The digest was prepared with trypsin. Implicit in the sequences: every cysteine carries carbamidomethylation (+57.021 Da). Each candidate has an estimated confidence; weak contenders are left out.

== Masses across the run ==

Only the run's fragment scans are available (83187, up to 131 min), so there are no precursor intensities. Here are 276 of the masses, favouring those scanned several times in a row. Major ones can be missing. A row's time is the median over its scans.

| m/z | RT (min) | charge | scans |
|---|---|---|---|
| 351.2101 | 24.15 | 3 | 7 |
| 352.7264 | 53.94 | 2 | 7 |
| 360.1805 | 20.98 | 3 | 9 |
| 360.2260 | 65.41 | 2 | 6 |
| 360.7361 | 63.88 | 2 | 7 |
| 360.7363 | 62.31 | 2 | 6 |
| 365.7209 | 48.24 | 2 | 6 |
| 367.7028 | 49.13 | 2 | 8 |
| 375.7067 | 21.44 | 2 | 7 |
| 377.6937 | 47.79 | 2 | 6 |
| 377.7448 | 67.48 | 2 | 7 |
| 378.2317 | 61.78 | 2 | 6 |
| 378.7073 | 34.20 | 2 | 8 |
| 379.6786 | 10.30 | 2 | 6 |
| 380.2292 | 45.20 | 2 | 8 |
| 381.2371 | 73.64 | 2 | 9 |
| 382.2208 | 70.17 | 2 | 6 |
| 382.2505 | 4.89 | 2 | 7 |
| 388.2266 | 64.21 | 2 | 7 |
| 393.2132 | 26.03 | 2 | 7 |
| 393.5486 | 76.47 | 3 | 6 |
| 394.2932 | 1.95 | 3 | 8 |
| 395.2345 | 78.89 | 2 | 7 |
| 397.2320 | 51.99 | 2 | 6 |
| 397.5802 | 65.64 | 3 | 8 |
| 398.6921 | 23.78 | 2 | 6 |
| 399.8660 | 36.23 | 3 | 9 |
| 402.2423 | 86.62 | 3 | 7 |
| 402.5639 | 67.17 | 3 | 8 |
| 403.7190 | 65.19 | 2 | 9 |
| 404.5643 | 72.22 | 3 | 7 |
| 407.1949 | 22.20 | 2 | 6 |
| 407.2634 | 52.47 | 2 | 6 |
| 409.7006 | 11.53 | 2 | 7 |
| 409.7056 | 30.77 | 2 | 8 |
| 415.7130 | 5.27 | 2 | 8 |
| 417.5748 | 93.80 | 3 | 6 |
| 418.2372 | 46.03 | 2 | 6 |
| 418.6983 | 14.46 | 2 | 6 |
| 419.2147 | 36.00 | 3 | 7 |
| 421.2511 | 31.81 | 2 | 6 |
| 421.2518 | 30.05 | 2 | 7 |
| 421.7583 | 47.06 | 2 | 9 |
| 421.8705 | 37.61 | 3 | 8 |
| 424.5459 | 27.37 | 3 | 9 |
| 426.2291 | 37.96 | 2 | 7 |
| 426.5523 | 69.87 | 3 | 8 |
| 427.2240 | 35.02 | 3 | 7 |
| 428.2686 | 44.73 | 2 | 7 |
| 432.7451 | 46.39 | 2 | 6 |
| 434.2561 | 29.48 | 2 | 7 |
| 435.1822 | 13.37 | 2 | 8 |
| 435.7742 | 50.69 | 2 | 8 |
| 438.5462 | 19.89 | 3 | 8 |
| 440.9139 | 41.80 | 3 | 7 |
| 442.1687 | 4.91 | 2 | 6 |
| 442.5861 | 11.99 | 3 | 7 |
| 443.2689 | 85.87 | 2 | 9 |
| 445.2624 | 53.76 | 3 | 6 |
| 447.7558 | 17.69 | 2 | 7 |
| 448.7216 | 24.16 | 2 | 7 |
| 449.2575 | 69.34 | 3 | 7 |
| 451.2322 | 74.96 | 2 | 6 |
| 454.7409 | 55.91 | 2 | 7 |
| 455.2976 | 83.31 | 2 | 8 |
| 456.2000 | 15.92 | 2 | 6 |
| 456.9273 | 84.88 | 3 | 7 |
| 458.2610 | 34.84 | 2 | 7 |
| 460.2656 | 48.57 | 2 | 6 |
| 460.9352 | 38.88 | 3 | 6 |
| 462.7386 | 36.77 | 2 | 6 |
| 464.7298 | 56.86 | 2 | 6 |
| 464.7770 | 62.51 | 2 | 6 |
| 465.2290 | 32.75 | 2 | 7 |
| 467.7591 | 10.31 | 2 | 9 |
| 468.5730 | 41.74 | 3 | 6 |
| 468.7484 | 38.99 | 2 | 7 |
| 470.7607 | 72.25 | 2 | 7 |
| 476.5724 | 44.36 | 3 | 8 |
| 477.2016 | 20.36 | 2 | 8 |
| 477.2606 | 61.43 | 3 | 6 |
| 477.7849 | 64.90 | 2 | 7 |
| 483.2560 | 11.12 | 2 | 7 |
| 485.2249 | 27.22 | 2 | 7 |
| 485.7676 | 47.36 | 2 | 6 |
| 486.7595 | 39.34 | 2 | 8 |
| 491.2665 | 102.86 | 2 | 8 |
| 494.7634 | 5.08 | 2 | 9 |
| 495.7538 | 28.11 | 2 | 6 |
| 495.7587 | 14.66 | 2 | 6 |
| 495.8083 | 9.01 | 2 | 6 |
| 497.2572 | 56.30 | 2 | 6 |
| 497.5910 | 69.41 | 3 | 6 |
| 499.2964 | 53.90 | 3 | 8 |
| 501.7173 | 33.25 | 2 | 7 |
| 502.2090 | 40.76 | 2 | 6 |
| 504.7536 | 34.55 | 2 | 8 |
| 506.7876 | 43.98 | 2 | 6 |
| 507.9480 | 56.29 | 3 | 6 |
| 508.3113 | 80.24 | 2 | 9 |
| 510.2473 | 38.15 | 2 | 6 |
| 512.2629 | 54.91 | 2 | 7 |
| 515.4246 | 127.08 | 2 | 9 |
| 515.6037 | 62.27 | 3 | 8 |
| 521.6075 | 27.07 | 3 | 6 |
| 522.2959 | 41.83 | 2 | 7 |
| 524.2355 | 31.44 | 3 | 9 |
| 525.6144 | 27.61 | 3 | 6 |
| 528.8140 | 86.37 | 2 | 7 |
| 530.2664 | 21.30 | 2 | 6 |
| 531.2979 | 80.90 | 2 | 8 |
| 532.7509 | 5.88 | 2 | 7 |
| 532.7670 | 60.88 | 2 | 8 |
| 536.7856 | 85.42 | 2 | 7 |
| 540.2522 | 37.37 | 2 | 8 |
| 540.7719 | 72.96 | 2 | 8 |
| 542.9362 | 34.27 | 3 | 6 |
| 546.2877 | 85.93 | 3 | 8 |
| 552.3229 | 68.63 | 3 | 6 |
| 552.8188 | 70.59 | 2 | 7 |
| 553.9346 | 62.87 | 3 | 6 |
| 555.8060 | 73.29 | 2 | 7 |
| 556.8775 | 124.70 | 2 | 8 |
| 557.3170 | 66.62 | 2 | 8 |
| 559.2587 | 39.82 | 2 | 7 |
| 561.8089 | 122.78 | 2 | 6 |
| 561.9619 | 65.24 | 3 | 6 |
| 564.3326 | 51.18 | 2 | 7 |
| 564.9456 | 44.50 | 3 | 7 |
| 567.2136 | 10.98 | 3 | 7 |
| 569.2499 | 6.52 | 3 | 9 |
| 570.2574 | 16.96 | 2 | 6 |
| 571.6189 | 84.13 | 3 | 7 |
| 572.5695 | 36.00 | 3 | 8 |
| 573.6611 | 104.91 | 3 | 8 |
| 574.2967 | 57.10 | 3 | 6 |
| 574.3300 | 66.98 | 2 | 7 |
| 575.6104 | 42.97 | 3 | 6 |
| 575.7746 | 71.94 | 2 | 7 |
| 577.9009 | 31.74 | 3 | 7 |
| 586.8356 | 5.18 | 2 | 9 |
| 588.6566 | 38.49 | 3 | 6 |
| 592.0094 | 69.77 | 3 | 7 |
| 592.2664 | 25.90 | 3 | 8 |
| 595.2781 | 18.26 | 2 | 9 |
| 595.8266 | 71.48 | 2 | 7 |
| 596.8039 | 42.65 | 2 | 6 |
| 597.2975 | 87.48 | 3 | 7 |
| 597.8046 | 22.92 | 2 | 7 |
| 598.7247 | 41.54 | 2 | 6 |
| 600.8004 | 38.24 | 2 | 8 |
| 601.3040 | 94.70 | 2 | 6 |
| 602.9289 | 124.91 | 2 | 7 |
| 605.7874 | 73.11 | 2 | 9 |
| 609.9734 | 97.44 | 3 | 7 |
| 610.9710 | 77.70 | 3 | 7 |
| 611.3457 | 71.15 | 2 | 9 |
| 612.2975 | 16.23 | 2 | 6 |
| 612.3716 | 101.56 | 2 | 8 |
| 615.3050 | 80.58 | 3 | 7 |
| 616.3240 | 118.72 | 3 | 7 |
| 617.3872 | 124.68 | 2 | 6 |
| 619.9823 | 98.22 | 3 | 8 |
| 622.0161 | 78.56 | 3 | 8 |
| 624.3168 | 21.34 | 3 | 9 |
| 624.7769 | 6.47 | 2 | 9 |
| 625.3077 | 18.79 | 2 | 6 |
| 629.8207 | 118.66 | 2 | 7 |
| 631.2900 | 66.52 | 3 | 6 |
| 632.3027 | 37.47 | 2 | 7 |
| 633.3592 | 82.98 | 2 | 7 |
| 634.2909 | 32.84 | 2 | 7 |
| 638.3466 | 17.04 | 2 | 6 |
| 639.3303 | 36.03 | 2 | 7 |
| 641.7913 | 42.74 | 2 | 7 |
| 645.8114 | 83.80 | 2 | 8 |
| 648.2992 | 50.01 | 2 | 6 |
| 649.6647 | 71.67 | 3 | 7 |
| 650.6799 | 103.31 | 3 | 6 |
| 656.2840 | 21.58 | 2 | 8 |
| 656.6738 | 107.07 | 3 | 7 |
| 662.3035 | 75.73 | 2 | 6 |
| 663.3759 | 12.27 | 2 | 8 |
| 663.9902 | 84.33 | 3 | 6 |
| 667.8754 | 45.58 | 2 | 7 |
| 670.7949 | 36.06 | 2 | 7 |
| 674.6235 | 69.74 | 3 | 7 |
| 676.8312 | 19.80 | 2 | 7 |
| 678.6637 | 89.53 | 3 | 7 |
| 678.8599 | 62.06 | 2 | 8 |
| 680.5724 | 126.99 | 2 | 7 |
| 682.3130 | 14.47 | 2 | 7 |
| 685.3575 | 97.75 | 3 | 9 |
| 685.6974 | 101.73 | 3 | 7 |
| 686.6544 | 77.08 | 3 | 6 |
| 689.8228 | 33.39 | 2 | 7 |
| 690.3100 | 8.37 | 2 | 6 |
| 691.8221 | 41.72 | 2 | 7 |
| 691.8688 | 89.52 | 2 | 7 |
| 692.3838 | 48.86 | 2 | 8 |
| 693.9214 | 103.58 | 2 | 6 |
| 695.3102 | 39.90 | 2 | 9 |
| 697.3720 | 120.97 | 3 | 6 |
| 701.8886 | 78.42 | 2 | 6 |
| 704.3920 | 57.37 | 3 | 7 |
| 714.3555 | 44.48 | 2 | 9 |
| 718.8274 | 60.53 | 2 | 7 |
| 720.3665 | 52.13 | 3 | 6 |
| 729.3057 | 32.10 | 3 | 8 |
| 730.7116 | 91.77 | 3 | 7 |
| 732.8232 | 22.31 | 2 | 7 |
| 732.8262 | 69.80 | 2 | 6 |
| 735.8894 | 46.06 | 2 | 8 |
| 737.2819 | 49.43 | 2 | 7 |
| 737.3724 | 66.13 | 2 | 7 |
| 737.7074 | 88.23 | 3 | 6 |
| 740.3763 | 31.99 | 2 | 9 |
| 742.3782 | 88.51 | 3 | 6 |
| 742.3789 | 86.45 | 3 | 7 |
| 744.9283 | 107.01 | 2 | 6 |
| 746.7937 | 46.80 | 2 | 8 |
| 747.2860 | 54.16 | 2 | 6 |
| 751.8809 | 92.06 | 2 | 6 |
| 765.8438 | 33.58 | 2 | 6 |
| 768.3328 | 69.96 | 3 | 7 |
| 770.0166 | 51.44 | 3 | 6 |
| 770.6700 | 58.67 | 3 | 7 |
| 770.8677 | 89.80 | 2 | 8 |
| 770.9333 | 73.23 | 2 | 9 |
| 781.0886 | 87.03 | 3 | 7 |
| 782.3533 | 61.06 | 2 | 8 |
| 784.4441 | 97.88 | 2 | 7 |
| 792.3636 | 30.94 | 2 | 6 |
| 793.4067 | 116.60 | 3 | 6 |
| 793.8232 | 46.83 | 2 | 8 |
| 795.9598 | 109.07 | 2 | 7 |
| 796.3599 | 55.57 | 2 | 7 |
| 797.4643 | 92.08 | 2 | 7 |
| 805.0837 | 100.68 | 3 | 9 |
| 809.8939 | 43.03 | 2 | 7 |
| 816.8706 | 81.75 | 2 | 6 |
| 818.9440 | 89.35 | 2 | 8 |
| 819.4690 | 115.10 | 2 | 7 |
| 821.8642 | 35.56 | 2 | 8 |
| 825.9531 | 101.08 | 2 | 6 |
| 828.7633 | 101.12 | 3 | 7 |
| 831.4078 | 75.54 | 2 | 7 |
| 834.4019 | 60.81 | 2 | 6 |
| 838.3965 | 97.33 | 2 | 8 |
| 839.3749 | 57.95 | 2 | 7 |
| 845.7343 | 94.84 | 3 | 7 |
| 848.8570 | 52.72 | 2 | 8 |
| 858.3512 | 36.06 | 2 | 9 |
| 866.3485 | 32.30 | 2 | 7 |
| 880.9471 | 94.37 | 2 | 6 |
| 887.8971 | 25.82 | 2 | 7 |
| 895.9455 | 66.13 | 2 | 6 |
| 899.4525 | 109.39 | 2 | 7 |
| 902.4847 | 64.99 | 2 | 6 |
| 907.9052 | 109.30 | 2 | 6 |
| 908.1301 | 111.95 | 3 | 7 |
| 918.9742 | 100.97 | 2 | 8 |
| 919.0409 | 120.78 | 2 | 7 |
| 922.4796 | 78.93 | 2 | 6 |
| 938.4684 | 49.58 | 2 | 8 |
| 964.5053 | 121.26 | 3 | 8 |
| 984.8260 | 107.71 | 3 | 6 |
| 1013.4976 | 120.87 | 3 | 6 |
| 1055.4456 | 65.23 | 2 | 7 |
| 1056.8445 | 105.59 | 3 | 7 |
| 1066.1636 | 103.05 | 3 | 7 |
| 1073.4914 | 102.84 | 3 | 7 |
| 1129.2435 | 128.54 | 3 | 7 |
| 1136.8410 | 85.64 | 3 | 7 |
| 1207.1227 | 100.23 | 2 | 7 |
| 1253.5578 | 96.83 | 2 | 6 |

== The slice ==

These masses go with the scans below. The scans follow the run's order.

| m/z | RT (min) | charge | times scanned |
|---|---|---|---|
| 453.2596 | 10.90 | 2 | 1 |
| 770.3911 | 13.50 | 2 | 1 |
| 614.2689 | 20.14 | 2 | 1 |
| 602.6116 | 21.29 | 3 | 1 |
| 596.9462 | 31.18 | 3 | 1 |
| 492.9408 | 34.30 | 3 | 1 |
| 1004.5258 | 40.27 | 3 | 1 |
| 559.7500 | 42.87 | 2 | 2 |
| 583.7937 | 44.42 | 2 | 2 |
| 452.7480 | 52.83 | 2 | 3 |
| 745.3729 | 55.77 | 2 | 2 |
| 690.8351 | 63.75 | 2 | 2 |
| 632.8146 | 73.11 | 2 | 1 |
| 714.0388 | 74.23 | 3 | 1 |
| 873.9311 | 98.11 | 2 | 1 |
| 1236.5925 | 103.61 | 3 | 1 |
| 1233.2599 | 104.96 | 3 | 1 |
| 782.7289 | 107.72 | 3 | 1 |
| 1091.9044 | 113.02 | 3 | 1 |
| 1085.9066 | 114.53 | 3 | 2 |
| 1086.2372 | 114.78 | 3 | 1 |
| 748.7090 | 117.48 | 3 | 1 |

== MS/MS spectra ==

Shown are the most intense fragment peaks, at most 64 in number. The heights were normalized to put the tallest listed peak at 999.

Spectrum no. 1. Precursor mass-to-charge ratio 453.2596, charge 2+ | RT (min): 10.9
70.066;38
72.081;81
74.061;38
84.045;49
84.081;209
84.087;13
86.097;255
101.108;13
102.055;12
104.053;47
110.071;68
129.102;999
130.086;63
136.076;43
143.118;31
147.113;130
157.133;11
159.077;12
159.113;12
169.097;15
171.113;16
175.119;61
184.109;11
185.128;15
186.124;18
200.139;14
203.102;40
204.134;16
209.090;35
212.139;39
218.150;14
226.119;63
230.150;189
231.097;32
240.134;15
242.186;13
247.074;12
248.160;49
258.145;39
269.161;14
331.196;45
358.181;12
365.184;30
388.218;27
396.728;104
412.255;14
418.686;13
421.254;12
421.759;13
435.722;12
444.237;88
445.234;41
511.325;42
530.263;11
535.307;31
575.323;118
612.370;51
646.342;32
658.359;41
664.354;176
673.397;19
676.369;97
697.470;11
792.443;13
Assignment: TKTPLM(+15.99)AK
Estimated probability: 75%
Annotation: y1 (147.113) | y2 (218.150) | y3 (365.184) | y5 (575.323) | y6 (676.369) | b2 (230.150) | b3 (331.196) | y1-H2O (129.102) | y1-NH3 (130.086) | y2-H2O (200.139) | y5-CH4SO (511.325) | y6-CH4SO (612.370) | y6-H2O (658.359) | b2-H2O (212.139) | a1 (74.061) | int. PLM(+15.99) (358.181) | imm(P) (70.066) | imm(K-NH3) (84.081) | imm(L/I) (86.097) | imm(K) (101.108) | imm(M) (104.053)

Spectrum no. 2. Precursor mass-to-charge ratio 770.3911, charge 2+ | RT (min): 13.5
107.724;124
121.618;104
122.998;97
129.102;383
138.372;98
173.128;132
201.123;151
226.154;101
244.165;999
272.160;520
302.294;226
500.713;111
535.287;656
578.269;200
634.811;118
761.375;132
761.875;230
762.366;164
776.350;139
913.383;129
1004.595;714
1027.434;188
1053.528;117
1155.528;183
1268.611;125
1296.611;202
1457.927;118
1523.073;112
Assignment: SLAIKNHSSDNEPK
Estimated probability: 99%
Annotation: y2 (244.165) | y7 (776.350) | y8 (913.383) | y9 (1027.434) | y10 (1155.528) | y10++ (578.269) | y11 (1268.611) | y11++ (634.811) | b2 (201.123) | b3 (272.160) | b10 (1053.528) | b12 (1296.611) | y1-H2O (129.102) | y2-H2O (226.154) | a2 (173.128) | precursor-H2O++ (761.375) | precursor-NH3++ (761.875)

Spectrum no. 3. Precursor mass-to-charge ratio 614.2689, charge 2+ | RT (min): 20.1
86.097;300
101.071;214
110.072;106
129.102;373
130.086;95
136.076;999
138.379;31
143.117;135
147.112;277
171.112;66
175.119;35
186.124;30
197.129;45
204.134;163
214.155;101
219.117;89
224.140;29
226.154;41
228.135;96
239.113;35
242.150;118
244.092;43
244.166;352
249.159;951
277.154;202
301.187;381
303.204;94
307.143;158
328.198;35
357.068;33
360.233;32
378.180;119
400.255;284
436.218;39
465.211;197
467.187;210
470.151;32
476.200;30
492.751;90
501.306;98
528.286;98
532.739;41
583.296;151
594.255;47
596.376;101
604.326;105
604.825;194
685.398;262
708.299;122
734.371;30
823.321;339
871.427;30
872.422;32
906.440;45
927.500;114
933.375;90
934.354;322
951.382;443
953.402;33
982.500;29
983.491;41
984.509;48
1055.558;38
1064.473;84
Assignment: YLQDNESACK
Estimated probability: 99%
Annotation: y1 (147.112) | y2 (307.143) | y3 (378.180) | y4 (465.211) | y5 (594.255) | y6 (708.299) | y7 (823.321) | y8 (951.382) | y8++ (476.200) | y9 (1064.473) | y9++ (532.739) | b2 (277.154) | y1-H2O (129.102) | y1-NH3 (130.086) | y8-H2O (933.375) | y8-NH3 (934.354) | y8-H2O++ (467.187) | a2 (249.159) | int. LQ-CO (214.155) | int. LQ (242.150) | int. QD (244.092) | imm(L/I) (86.097) | imm(Q) (101.071) | imm(Y) (136.076)

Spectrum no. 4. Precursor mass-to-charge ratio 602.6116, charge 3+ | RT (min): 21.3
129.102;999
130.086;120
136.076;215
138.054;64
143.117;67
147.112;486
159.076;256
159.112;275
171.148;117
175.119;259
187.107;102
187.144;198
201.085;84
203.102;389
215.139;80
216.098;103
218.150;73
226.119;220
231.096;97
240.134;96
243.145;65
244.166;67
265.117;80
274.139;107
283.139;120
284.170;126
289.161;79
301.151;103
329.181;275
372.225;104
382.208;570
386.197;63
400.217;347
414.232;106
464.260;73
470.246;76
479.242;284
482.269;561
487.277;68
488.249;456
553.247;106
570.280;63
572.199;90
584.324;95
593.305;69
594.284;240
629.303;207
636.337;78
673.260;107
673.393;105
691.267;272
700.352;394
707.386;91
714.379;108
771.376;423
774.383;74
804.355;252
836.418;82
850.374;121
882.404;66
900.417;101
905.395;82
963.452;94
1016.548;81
Assignment: TGCDKEITEAAM(+15.99)PTHK at M+1
Estimated probability: 99%
Annotation: y1 (147.112) | y2 (284.170) | y4 (482.269) | y5 (629.303) | y6 (700.352) | y7 (771.376) | y7++ (386.197) | y8 (900.417) | b2 (159.076) | b6 (691.267) | b7 (804.355) | b8 (905.395) | b10++ (553.247) | y1-H2O (129.102) | y1-NH3 (130.086) | y4-H2O (464.260) | y8-CH4SO (836.418) | y8-H2O (882.404) | b6-H2O (673.260)

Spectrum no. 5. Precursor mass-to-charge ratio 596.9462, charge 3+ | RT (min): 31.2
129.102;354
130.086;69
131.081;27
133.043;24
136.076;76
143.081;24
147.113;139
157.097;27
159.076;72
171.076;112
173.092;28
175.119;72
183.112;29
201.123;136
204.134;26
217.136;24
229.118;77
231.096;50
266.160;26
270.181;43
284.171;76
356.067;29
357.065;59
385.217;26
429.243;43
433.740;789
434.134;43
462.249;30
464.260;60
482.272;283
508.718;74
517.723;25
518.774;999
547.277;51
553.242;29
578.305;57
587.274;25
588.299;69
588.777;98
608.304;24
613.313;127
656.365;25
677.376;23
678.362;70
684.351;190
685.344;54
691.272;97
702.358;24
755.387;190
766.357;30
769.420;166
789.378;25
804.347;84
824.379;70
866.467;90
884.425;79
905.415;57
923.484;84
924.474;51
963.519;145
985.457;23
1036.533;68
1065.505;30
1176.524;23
Assignment: TGCDKEITEAAMPTHK
Estimated probability: 99%
Annotation: y1 (147.113) | y2 (284.171) | y3 (385.217) | y4 (482.272) | y5 (613.313) | y6 (684.351) | y7 (755.387) | y8 (884.425) | b2 (159.076) | b4 (434.134) | b6 (691.272) | b7 (804.347) | b9++ (517.723) | b10++ (553.242) | b11 (1176.524) | y1-H2O (129.102) | y1-NH3 (130.086) | y2-H2O (266.160) | y4-H2O (464.260) | b9-H2O++ (508.718) | a2 (131.081) | imm(C(cam)) (133.043)

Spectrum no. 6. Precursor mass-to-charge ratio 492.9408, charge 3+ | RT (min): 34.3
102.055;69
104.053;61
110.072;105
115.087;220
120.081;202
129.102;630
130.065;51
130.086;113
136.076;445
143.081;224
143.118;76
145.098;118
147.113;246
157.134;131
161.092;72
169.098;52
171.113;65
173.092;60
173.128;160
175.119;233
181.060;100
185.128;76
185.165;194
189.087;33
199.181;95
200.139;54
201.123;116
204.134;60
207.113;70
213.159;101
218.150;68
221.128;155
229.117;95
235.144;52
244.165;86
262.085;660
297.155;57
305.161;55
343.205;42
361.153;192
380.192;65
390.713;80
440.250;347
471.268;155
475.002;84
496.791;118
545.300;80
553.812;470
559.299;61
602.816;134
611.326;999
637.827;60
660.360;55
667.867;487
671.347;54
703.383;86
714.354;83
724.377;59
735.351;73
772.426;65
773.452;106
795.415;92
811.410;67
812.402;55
Assignment: AAIDNIVSHGRPAR
Estimated probability: 99%
Annotation: y1 (175.119) | y3 (343.205) | y7++ (390.713) | y8++ (440.250) | y9++ (496.791) | y10++ (553.812) | y11++ (611.326) | y12++ (667.867) | y13++ (703.383) | b2 (143.081) | y10-NH3++ (545.300) | y11-NH3++ (602.816) | a2 (115.087) | imm(H) (110.072)

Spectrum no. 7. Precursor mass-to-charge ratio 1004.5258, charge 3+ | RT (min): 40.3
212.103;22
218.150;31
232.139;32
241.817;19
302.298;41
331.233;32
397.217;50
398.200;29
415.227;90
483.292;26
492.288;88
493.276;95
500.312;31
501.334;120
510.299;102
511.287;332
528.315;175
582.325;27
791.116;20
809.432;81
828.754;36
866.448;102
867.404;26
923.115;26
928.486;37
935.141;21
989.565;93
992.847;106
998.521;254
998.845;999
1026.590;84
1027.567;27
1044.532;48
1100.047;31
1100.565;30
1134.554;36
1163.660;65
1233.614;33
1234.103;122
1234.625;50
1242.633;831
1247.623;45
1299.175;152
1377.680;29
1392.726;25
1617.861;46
Assignment: QTGKLPGNQGEAVNPTQQHGPKQDGILAK
Estimated probability: 90%
Annotation: y2 (218.150) | y3 (331.233) | y5 (501.334) | y10 (1026.590) | y11 (1163.660) | y11++ (582.325) | y15 (1617.861) | y15++ (809.432) | y16++ (866.448) | y20++ (1044.532) | y24++ (1242.633) | y25++ (1299.175) | b4 (415.227) | b5 (528.315) | b22++ (1134.554) | y21-NH3++ (1100.047) | y24-H2O++ (1233.614) | y24-NH3++ (1234.103) | b2-H2O (212.103) | b4-H2O (397.217) | b4-NH3 (398.200) | b5-H2O (510.299) | b5-NH3 (511.287) | b14-NH3 (1377.680) | b24-NH3++ (1247.623) | precursor-H2O+++ (998.521) | precursor-NH3+++ (998.845)

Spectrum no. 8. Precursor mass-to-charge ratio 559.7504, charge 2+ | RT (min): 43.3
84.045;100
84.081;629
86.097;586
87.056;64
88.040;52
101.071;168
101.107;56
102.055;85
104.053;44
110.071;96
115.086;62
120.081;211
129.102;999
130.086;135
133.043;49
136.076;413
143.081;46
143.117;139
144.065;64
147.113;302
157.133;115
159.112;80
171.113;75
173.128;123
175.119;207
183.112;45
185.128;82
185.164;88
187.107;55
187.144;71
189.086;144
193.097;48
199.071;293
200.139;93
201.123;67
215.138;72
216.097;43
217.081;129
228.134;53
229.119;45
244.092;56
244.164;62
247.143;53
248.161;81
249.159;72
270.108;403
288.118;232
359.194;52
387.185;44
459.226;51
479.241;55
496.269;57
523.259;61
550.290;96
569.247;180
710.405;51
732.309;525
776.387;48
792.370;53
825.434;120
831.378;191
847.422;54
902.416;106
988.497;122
Assignment: DTAVYYCAR
Estimated probability: 99%
Annotation: y1 (175.119) | y4 (569.247) | y5 (732.309) | y6 (831.378) | y7 (902.416) | b2 (217.081) | b3 (288.118) | b4 (387.185) | b2-H2O (199.071) | b3-H2O (270.108) | a1 (88.040) | a2 (189.086) | imm(C(cam)) (133.043) | imm(Y) (136.076)

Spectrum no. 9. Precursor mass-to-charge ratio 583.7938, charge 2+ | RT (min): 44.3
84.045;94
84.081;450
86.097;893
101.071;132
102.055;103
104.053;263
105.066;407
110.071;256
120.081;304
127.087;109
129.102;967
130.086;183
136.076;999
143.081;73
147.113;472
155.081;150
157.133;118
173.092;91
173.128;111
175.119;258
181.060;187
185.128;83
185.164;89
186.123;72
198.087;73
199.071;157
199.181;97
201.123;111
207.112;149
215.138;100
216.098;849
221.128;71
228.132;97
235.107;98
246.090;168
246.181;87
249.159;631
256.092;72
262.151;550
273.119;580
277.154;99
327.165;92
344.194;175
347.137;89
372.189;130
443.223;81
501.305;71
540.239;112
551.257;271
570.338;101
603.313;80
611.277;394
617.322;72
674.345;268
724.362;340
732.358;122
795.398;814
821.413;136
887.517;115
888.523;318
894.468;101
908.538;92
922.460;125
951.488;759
Assignment: SQGVAIAYDSR
Estimated probability: 99%
Annotation: y1 (175.119) | y2 (262.151) | y4 (540.239) | y5 (611.277) | y6 (724.362) | y7 (795.398) | y8 (894.468) | y9 (951.488) | b2 (216.098) | b3 (273.119) | b4 (372.189) | b5 (443.223) | b2-H2O (198.087) | b2-NH3 (199.071) | b3-NH3 (256.092) | a4 (344.194) | int. AI-CO (157.133) | int. AI (185.128) | int. AY-CO (207.112) | int. GVA (228.132) | int. AY (235.107) | imm(Q-NH3) (84.045) | imm(L/I) (86.097) | imm(Q) (101.071) | imm(Y) (136.076)

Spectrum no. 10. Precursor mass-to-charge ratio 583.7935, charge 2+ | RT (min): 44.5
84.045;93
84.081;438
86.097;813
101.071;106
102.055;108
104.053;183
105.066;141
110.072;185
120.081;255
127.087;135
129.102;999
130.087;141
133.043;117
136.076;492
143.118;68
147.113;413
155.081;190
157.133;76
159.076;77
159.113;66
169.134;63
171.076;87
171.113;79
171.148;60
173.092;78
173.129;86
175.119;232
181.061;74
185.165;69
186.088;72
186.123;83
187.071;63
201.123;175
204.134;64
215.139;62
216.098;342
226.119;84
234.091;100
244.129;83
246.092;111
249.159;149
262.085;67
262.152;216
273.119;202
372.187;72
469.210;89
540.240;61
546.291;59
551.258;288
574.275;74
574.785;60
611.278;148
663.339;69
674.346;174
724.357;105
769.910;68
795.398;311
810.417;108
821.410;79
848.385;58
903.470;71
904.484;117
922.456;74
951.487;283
The same precursor as scan 9 and at about the same time. Shared peaks include that scan's b4, y1, y2, y4, y5, y6, y7 and y9.
Assignment: SQGVAIAYDSR
Estimated probability: 99%
Annotation: y1 (175.119) | y2 (262.152) | y4 (540.240) | y5 (611.278) | y6 (724.357) | y7 (795.398) | y9 (951.487) | b2 (216.098) | b3 (273.119) | b4 (372.187) | precursor-H2O++ (574.785) | imm(Q-NH3) (84.045) | imm(L/I) (86.097) | imm(Q) (101.071) | imm(Y) (136.076)

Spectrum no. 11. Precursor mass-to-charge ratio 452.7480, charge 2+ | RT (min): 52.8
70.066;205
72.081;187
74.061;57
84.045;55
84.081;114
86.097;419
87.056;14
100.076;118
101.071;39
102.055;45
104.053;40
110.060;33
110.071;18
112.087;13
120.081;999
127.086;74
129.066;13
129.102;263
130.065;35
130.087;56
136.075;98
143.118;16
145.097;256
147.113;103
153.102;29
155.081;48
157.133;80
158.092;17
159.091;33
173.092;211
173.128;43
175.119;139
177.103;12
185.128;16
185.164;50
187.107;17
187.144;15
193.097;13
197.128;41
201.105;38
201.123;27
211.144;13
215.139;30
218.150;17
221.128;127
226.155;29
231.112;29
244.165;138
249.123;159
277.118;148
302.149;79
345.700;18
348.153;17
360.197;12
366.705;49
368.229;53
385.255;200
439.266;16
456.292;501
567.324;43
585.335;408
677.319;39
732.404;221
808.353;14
Assignment: ATFEAPLR
Estimated probability: 99%
Annotation: y1 (175.119) | y3 (385.255) | y4 (456.292) | y5 (585.335) | y6 (732.404) | y6++ (366.705) | b2 (173.092) | y1-NH3 (158.092) | y3-NH3 (368.229) | y4-NH3 (439.266) | y5-H2O (567.324) | b2-H2O (155.081) | b3-H2O (302.149) | a2 (145.097) | int. PL (211.144) | int. TF-CO (221.128) | int. TF-H2O (231.112) | int. TF (249.123) | int. FE (277.118) | int. FEA (348.153) | imm(P) (70.066) | imm(T) (74.061) | imm(E-H2O) (84.045) | imm(L/I) (86.097) | imm(E) (102.055) | imm(R-NH3) (112.087) | imm(F) (120.081)

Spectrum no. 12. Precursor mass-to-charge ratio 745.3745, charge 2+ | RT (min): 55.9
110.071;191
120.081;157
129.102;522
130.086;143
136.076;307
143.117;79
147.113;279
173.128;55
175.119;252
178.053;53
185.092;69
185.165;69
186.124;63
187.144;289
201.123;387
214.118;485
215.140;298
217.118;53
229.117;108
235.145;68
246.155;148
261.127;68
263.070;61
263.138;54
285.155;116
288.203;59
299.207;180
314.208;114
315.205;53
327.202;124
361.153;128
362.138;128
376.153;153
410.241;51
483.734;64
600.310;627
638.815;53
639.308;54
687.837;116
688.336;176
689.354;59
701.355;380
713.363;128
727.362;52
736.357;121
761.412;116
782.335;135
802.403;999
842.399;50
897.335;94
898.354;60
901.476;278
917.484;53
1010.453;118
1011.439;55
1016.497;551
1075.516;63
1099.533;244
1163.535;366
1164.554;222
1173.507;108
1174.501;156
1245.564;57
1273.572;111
Assignment: GGVIM(+15.99)DVTTPEQAR
Estimated probability: 90%
Annotation: y1 (175.119) | y2 (246.155) | y5 (600.310) | y6 (701.355) | y7 (802.403) | y8 (901.476) | y9 (1016.497) | y10 (1163.535) | y11++ (638.815) | b3 (214.118) | b4 (327.202) | b7 (688.336) | y10-CH4SO (1099.533) | b5-CH4SO (410.241) | a3 (186.124) | a4 (299.207) | precursor-H2O++ (736.357) | int. VT-CO (173.128) | int. VT (201.123) | int. IM(+15.99) (261.127) | int. M(+15.99)D (263.070) | int. M(+15.99)DV (362.138) | int. IM(+15.99)D (376.153)

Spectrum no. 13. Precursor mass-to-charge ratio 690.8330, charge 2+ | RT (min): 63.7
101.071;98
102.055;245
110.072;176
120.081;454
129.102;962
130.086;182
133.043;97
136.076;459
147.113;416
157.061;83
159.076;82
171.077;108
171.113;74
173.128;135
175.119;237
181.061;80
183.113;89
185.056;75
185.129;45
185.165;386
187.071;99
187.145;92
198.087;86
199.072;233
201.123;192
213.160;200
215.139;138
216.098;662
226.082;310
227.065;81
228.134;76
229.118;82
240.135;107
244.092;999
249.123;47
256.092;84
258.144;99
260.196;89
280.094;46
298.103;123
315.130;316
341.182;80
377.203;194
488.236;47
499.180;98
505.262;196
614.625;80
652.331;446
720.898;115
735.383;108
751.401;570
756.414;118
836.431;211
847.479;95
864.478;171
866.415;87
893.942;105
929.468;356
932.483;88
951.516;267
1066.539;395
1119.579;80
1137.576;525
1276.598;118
Assignment: unidentified

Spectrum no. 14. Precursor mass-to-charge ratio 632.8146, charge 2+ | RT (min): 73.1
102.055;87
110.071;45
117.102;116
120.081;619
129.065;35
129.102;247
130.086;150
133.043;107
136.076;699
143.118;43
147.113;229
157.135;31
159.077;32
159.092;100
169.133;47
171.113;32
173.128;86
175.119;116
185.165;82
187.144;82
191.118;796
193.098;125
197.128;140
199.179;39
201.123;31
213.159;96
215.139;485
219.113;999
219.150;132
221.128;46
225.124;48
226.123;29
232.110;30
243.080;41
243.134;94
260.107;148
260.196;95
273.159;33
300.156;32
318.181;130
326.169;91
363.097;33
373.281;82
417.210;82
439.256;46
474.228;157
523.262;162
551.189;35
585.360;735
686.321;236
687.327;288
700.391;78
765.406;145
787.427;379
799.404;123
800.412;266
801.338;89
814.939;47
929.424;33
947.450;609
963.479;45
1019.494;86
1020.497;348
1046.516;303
Assignment: AFVCSDPDLIK
Estimated probability: 99%
Annotation: y1 (147.113) | y2 (260.196) | y3 (373.281) | y5 (585.360) | y6 (700.391) | y8 (947.450) | y8++ (474.228) | y9 (1046.516) | b2 (219.113) | b3 (318.181) | y1-H2O (129.102) | y1-NH3 (130.086) | a2 (191.118) | int. VC-CO (232.110) | int. VC (260.107) | int. PDL (326.169) | int. CSD (363.097) | int. PDLI (439.256) | imm(F) (120.081) | imm(C(cam)) (133.043)

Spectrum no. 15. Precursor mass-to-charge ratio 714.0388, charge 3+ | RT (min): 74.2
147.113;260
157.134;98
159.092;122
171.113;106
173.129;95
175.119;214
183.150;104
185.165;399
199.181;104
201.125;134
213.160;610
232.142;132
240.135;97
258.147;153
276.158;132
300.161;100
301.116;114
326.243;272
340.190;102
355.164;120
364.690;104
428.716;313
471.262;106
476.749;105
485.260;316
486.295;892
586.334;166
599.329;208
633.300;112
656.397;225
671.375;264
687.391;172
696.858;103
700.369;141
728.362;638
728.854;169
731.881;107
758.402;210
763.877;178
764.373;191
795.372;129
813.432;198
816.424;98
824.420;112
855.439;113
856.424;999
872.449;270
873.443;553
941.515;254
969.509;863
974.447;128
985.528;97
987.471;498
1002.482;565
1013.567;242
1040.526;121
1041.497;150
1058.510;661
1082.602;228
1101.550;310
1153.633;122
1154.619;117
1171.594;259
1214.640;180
Assignment: TRNNLEQILADNSGQPIEK
Estimated probability: 99%
Annotation: y1 (147.113) | y2 (276.158) | y4 (486.295) | y6 (671.375) | y7 (758.402) | y8 (872.449) | y9 (987.471) | y10 (1058.510) | y11 (1171.594) | b5 (599.329) | b5++ (300.161) | b6 (728.362) | b6++ (364.690) | b7 (856.424) | b7++ (428.716) | b8 (969.509) | b8++ (485.260) | b9 (1082.602) | b10 (1153.633) | b14++ (763.877) | y2-H2O (258.147) | y10-NH3 (1041.497) | b8-NH3++ (476.749) | a6 (700.369) | a8 (941.515) | int. ADN (301.116) | int. PIE (340.190) | b14++ iso1 (764.373)

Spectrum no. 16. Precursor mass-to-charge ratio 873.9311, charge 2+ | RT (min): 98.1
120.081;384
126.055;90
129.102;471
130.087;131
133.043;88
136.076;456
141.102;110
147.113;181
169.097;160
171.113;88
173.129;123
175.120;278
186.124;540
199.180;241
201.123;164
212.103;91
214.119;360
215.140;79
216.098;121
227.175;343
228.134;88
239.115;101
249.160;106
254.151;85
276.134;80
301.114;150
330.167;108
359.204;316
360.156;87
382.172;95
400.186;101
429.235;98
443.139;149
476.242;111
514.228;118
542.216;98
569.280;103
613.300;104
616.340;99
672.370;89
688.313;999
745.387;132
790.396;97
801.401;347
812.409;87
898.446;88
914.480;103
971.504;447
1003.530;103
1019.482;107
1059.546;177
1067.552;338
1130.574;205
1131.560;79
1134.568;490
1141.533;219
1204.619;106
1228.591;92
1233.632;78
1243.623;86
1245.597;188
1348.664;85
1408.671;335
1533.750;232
Assignment: NVGGADVYGLLPDDDVK
Estimated probability: 99%
Annotation: y1 (147.113) | y4 (476.242) | y6 (688.313) | y7 (801.401) | y8 (914.480) | y9 (971.504) | y10 (1134.568) | y11 (1233.632) | y12 (1348.664) | y15 (1533.750) | b2 (214.119) | b6 (514.228) | b7 (613.300) | b11 (1059.546) | y1-H2O (129.102) | y1-NH3 (130.087) | b5-NH3 (382.172) | a2 (186.124) | int. GL (171.113) | int. GGAD (301.114) | int. PDDD (443.139) | imm(Y) (136.076)
Looks chimeric with: LLIYDASNLETGVPSR, 2+, precursor 874.47. Ions: y1 (175.120) | b2 (227.175) | y3 (359.204) | y6 (616.340) | y7 (745.387) | y11 (1130.574) | y13 (1408.671)

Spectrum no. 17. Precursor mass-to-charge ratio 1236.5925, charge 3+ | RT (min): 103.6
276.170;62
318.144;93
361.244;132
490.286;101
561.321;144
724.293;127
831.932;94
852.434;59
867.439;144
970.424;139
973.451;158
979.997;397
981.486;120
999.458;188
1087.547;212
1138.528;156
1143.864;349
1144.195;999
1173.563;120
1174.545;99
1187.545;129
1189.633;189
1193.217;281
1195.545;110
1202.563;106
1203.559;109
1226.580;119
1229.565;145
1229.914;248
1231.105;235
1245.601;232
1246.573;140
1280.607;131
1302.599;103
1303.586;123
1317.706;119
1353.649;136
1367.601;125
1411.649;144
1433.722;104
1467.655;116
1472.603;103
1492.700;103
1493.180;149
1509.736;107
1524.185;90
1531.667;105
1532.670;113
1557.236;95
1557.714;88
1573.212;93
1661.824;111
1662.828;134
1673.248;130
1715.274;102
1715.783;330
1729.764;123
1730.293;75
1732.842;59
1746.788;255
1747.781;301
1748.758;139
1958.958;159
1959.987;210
Assignment: KFPGYQYDFVGGGDSQPEAGTADKSEAELVAEITK at M+3
Estimated probability: 40%
Not ruled out: KFPGYQ(+0.98)YDFVGGGDSQPEAGTADKSEAELVAEITK at M+2 (30%); KFPGYQYDFVGGGDSQ(+0.98)PEAGTADKSEAELVAEITK at M+2 (20%)
Deamidation and a 13C precursor both add about 1 Da.
Annotation under the best match: y3 (361.244) | y4 (490.286) | y5 (561.321) | y11 (1189.633) | y12 (1317.706) | y19 (1958.958) | y19++ (979.997) | y21++ (1087.547) | y23++ (1173.563) | y27++ (1353.649) | y29++ (1492.700) | y33++ (1715.274) | y33+++ (1143.864) | b2 (276.170) | b8 (999.458) | b10 (1245.601) | b11 (1302.599) | b14 (1531.667) | b16 (1746.788) | b16-NH3 (1729.764) | precursor-H2O+++ (1229.565) | precursor-NH3+++ (1229.914) | int. PGY (318.144) | int. PGYQYD (724.293) | y33+++ iso1 (1144.195) | b14 iso1 (1532.670) | y33++ iso1 (1715.783) | b16 iso1 (1747.781)

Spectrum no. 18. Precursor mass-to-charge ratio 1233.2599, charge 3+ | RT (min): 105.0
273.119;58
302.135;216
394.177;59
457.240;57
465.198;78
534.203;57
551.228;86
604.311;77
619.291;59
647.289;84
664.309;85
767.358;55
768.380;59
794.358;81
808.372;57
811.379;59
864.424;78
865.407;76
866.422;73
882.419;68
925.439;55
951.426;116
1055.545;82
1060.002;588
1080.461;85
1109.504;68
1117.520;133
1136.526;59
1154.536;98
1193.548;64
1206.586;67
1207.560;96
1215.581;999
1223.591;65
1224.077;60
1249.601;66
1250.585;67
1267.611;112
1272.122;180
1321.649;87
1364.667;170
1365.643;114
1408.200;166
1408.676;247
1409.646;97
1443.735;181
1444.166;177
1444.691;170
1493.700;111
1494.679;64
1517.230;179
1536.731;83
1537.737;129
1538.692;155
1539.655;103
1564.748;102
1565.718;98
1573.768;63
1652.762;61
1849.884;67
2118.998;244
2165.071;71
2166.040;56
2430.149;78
Assignment: MTGNFLFASGQIPVDPATGEVAGDKIETQAEQSCK at M+1
Estimated probability: 99%
Annotation: y3 (394.177) | y8 (951.426) | y9 (1080.461) | y10 (1193.548) | y11 (1321.649) | y13 (1493.700) | y14 (1564.748) | y17 (1849.884) | y17++ (925.439) | y20 (2118.998) | y20++ (1060.002) | y21++ (1117.520) | y23 (2430.149) | y23++ (1215.581) | y24++ (1272.122) | y29++ (1517.230) | y30++ (1573.768) | b5 (551.228) | b6 (664.309) | b7 (811.379) | b8 (882.419) | b11 (1154.536) | b12 (1267.611) | b13 (1364.667) | y23-H2O++ (1206.586) | b5-NH3 (534.203) | b6-NH3 (647.289) | b7-NH3 (794.358) | b8-NH3 (865.407) | b11-H2O (1136.526) | b12-H2O (1249.601) | b12-NH3 (1250.585) | int. TGN (273.119)

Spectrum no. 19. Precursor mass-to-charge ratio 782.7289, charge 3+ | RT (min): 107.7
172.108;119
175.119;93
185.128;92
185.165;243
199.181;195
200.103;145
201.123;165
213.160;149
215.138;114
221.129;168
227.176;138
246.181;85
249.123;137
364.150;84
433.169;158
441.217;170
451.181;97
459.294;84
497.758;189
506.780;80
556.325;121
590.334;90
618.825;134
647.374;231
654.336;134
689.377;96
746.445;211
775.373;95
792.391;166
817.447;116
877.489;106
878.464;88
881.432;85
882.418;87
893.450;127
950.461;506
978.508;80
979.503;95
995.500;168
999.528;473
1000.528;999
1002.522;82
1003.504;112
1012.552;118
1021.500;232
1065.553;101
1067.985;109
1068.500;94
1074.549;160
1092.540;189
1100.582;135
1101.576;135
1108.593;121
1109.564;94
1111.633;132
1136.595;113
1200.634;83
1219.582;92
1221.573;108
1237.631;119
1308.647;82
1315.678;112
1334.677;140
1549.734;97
Assignment: QAFTNLSHLLEAAGTSMDNVVK
Estimated probability: 99%
Annotation: y2 (246.181) | y4 (459.294) | y7 (792.391) | y8 (893.450) | y9 (950.461) | y10 (1021.500) | y11 (1092.540) | y12 (1221.573) | y13 (1334.677) | y19++ (1000.528) | y21++ (1109.564) | b2 (200.103) | y7-NH3 (775.373) | y10-H2O (1003.504) | b8-H2O (881.432) | b8-NH3 (882.418) | b8-H2O++ (441.217) | b9-NH3 (995.500) | b9-H2O++ (497.758) | b10-NH3 (1108.593) | b11-NH3 (1237.631) | b11-H2O++ (618.825) | b12-NH3 (1308.647) | b12-H2O++ (654.336) | a2 (172.108) | int. LL-CO (199.181) | int. LS (201.123) | int. FT-CO (221.129) | int. LL (227.176) | int. FT (249.123)

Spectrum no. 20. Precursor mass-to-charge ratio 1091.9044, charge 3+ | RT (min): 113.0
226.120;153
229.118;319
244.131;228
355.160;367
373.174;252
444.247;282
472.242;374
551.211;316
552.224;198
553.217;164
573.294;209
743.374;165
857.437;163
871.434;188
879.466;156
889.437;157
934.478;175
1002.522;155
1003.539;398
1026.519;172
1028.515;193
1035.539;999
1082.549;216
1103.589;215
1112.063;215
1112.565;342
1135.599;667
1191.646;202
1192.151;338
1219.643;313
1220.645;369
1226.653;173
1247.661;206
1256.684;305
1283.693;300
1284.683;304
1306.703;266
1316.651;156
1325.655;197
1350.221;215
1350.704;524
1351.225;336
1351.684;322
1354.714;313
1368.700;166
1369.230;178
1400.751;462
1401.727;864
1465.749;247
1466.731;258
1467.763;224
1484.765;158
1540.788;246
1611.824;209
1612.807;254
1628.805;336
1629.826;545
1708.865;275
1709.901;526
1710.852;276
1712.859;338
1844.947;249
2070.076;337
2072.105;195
Assignment: DLSGVTSTQISLPFITAGEAGPLHLEM(+15.99)TLTR at M+2
Estimated probability: 99%
Annotation: y7 (879.466) | y10 (1226.653) | y11 (1283.693) | y12 (1354.714) | y14 (1540.788) | y15 (1611.824) | y16 (1712.859) | y19 (2070.076) | y19++ (1035.539) | y21++ (1135.599) | y22++ (1192.151) | y24++ (1306.703) | y25++ (1350.221) | y26++ (1400.751) | b2 (229.118) | b4 (373.174) | b5 (472.242) | b6 (573.294) | b9 (889.437) | b10 (1002.522) | y9-NH3 (1112.565) | y13-H2O (1465.749) | y13-NH3 (1466.731) | y19-CH4SO++ (1003.539) | y19-H2O++ (1026.519) | y23-NH3++ (1247.661) | b4-H2O (355.160) | b8-H2O (743.374) | b9-H2O (871.434) | a5 (444.247) | int. AGP (226.120) | int. SGV (244.131)

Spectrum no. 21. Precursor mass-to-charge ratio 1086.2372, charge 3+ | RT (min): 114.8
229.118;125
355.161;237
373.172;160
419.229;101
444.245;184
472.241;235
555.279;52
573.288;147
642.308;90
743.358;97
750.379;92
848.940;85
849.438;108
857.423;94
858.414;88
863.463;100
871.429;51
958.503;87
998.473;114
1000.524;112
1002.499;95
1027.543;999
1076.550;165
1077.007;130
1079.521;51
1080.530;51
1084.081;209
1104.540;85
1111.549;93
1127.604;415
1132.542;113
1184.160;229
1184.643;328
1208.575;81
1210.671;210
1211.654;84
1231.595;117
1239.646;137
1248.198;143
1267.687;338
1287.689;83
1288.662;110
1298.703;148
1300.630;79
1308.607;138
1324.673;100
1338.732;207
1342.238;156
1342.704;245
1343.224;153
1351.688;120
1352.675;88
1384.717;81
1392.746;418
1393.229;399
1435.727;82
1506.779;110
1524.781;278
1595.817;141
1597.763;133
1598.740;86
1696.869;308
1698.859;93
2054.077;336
Assignment: DLSGVTSTQISLPFITAGEAGPLHLEMTLTR at M+1
Estimated probability: 99%
Annotation: y6 (750.379) | y7 (863.463) | y8 (1000.524) | y10 (1210.671) | y11 (1267.687) | y12 (1338.732) | y14 (1524.781) | y15 (1595.817) | y16 (1696.869) | y16++ (848.940) | y19 (2054.077) | y19++ (1027.543) | y20++ (1084.081) | y21++ (1127.604) | y22++ (1184.160) | y24++ (1298.703) | y26++ (1392.746) | b2 (229.118) | b4 (373.172) | b5 (472.241) | b6 (573.288) | b10 (1002.499) | y14-H2O (1506.779) | y23-NH3++ (1239.646) | b4-H2O (355.161) | b6-H2O (555.279) | b7-H2O (642.308) | b8-H2O (743.358) | b9-H2O (871.429) | a5 (444.245) | y16++ iso1 (849.438)

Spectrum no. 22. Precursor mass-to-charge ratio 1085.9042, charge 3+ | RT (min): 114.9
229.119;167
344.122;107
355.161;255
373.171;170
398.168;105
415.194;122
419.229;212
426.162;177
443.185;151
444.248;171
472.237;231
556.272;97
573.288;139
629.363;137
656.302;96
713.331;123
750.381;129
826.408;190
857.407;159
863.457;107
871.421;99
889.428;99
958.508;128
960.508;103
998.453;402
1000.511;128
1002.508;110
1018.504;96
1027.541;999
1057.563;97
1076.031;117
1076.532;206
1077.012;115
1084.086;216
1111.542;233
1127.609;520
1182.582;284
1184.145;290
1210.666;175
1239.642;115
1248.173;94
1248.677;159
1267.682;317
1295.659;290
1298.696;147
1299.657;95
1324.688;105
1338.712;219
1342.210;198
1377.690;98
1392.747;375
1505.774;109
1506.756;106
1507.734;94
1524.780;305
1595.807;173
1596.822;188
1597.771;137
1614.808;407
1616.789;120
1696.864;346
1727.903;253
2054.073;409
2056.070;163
Assignment: DLSGVTSTQISLPFITAGEAGPLHLEMTLTR
Estimated probability: 99%
Annotation: y6 (750.381) | y7 (863.457) | y8 (1000.511) | y10 (1210.666) | y11 (1267.682) | y12 (1338.712) | y14 (1524.780) | y15 (1595.807) | y16 (1696.864) | y19 (2054.073) | y19++ (1027.541) | y20++ (1084.086) | y21++ (1127.609) | y22++ (1184.145) | y23++ (1248.173) | y24++ (1298.696) | y25++ (1342.210) | y26++ (1392.747) | b2 (229.119) | b4 (373.171) | b5 (472.237) | b6 (573.288) | b9 (889.428) | b10 (1002.508) | b13 (1299.657) | y14-H2O (1506.756) | y14-NH3 (1507.734) | y23-NH3++ (1239.642) | y29-NH3++ (1505.774) | b4-H2O (355.161) | b9-H2O (871.421) | a5 (444.248) | y23++ iso1 (1248.677) | y15 iso1 (1596.822)

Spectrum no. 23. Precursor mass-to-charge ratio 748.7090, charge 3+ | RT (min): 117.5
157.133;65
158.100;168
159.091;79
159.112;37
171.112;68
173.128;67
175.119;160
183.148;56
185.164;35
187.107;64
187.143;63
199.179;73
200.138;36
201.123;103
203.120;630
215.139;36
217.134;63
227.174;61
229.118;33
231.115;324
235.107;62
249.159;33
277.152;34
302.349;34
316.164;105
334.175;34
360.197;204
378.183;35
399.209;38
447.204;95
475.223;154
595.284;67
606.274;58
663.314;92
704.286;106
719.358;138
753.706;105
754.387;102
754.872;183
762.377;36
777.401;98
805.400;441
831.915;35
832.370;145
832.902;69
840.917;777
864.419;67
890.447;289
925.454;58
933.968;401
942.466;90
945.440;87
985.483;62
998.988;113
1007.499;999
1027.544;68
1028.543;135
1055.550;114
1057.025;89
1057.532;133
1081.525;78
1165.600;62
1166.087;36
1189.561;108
Assignment: no reliable match

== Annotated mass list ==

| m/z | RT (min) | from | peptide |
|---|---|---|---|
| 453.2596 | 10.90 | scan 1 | TKTPLM(+15.99)AK (uncertain) |
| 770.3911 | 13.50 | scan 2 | SLAIKNHSSDNEPK |
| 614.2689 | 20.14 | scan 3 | YLQDNESACK |
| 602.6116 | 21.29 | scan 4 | TGCDKEITEAAM(+15.99)PTHK at M+1 |
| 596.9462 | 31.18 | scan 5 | TGCDKEITEAAMPTHK |
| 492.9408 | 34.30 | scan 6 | AAIDNIVSHGRPAR |
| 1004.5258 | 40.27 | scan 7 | QTGKLPGNQGEAVNPTQQHGPKQDGILAK |
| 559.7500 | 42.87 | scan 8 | DTAVYYCAR |
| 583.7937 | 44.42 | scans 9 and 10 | SQGVAIAYDSR |
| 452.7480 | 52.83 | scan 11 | ATFEAPLR |
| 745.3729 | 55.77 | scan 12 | GGVIM(+15.99)DVTTPEQAR |
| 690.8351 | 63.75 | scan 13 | unlabelled |
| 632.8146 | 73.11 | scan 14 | AFVCSDPDLIK |
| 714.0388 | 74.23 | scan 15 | TRNNLEQILADNSGQPIEK |
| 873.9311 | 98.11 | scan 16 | NVGGADVYGLLPDDDVK |
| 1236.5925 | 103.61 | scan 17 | KFPGYQYDFVGGGDSQPEAGTADKSEAELVAEITK at M+3 (uncertain) |
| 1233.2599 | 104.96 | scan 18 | MTGNFLFASGQIPVDPATGEVAGDKIETQAEQSCK at M+1 |
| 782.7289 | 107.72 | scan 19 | QAFTNLSHLLEAAGTSMDNVVK |
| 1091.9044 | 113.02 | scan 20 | DLSGVTSTQISLPFITAGEAGPLHLEM(+15.99)TLTR at M+2 |
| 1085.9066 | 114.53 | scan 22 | DLSGVTSTQISLPFITAGEAGPLHLEMTLTR |
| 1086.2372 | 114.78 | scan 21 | DLSGVTSTQISLPFITAGEAGPLHLEMTLTR at M+1 |
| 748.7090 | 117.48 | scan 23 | unlabelled |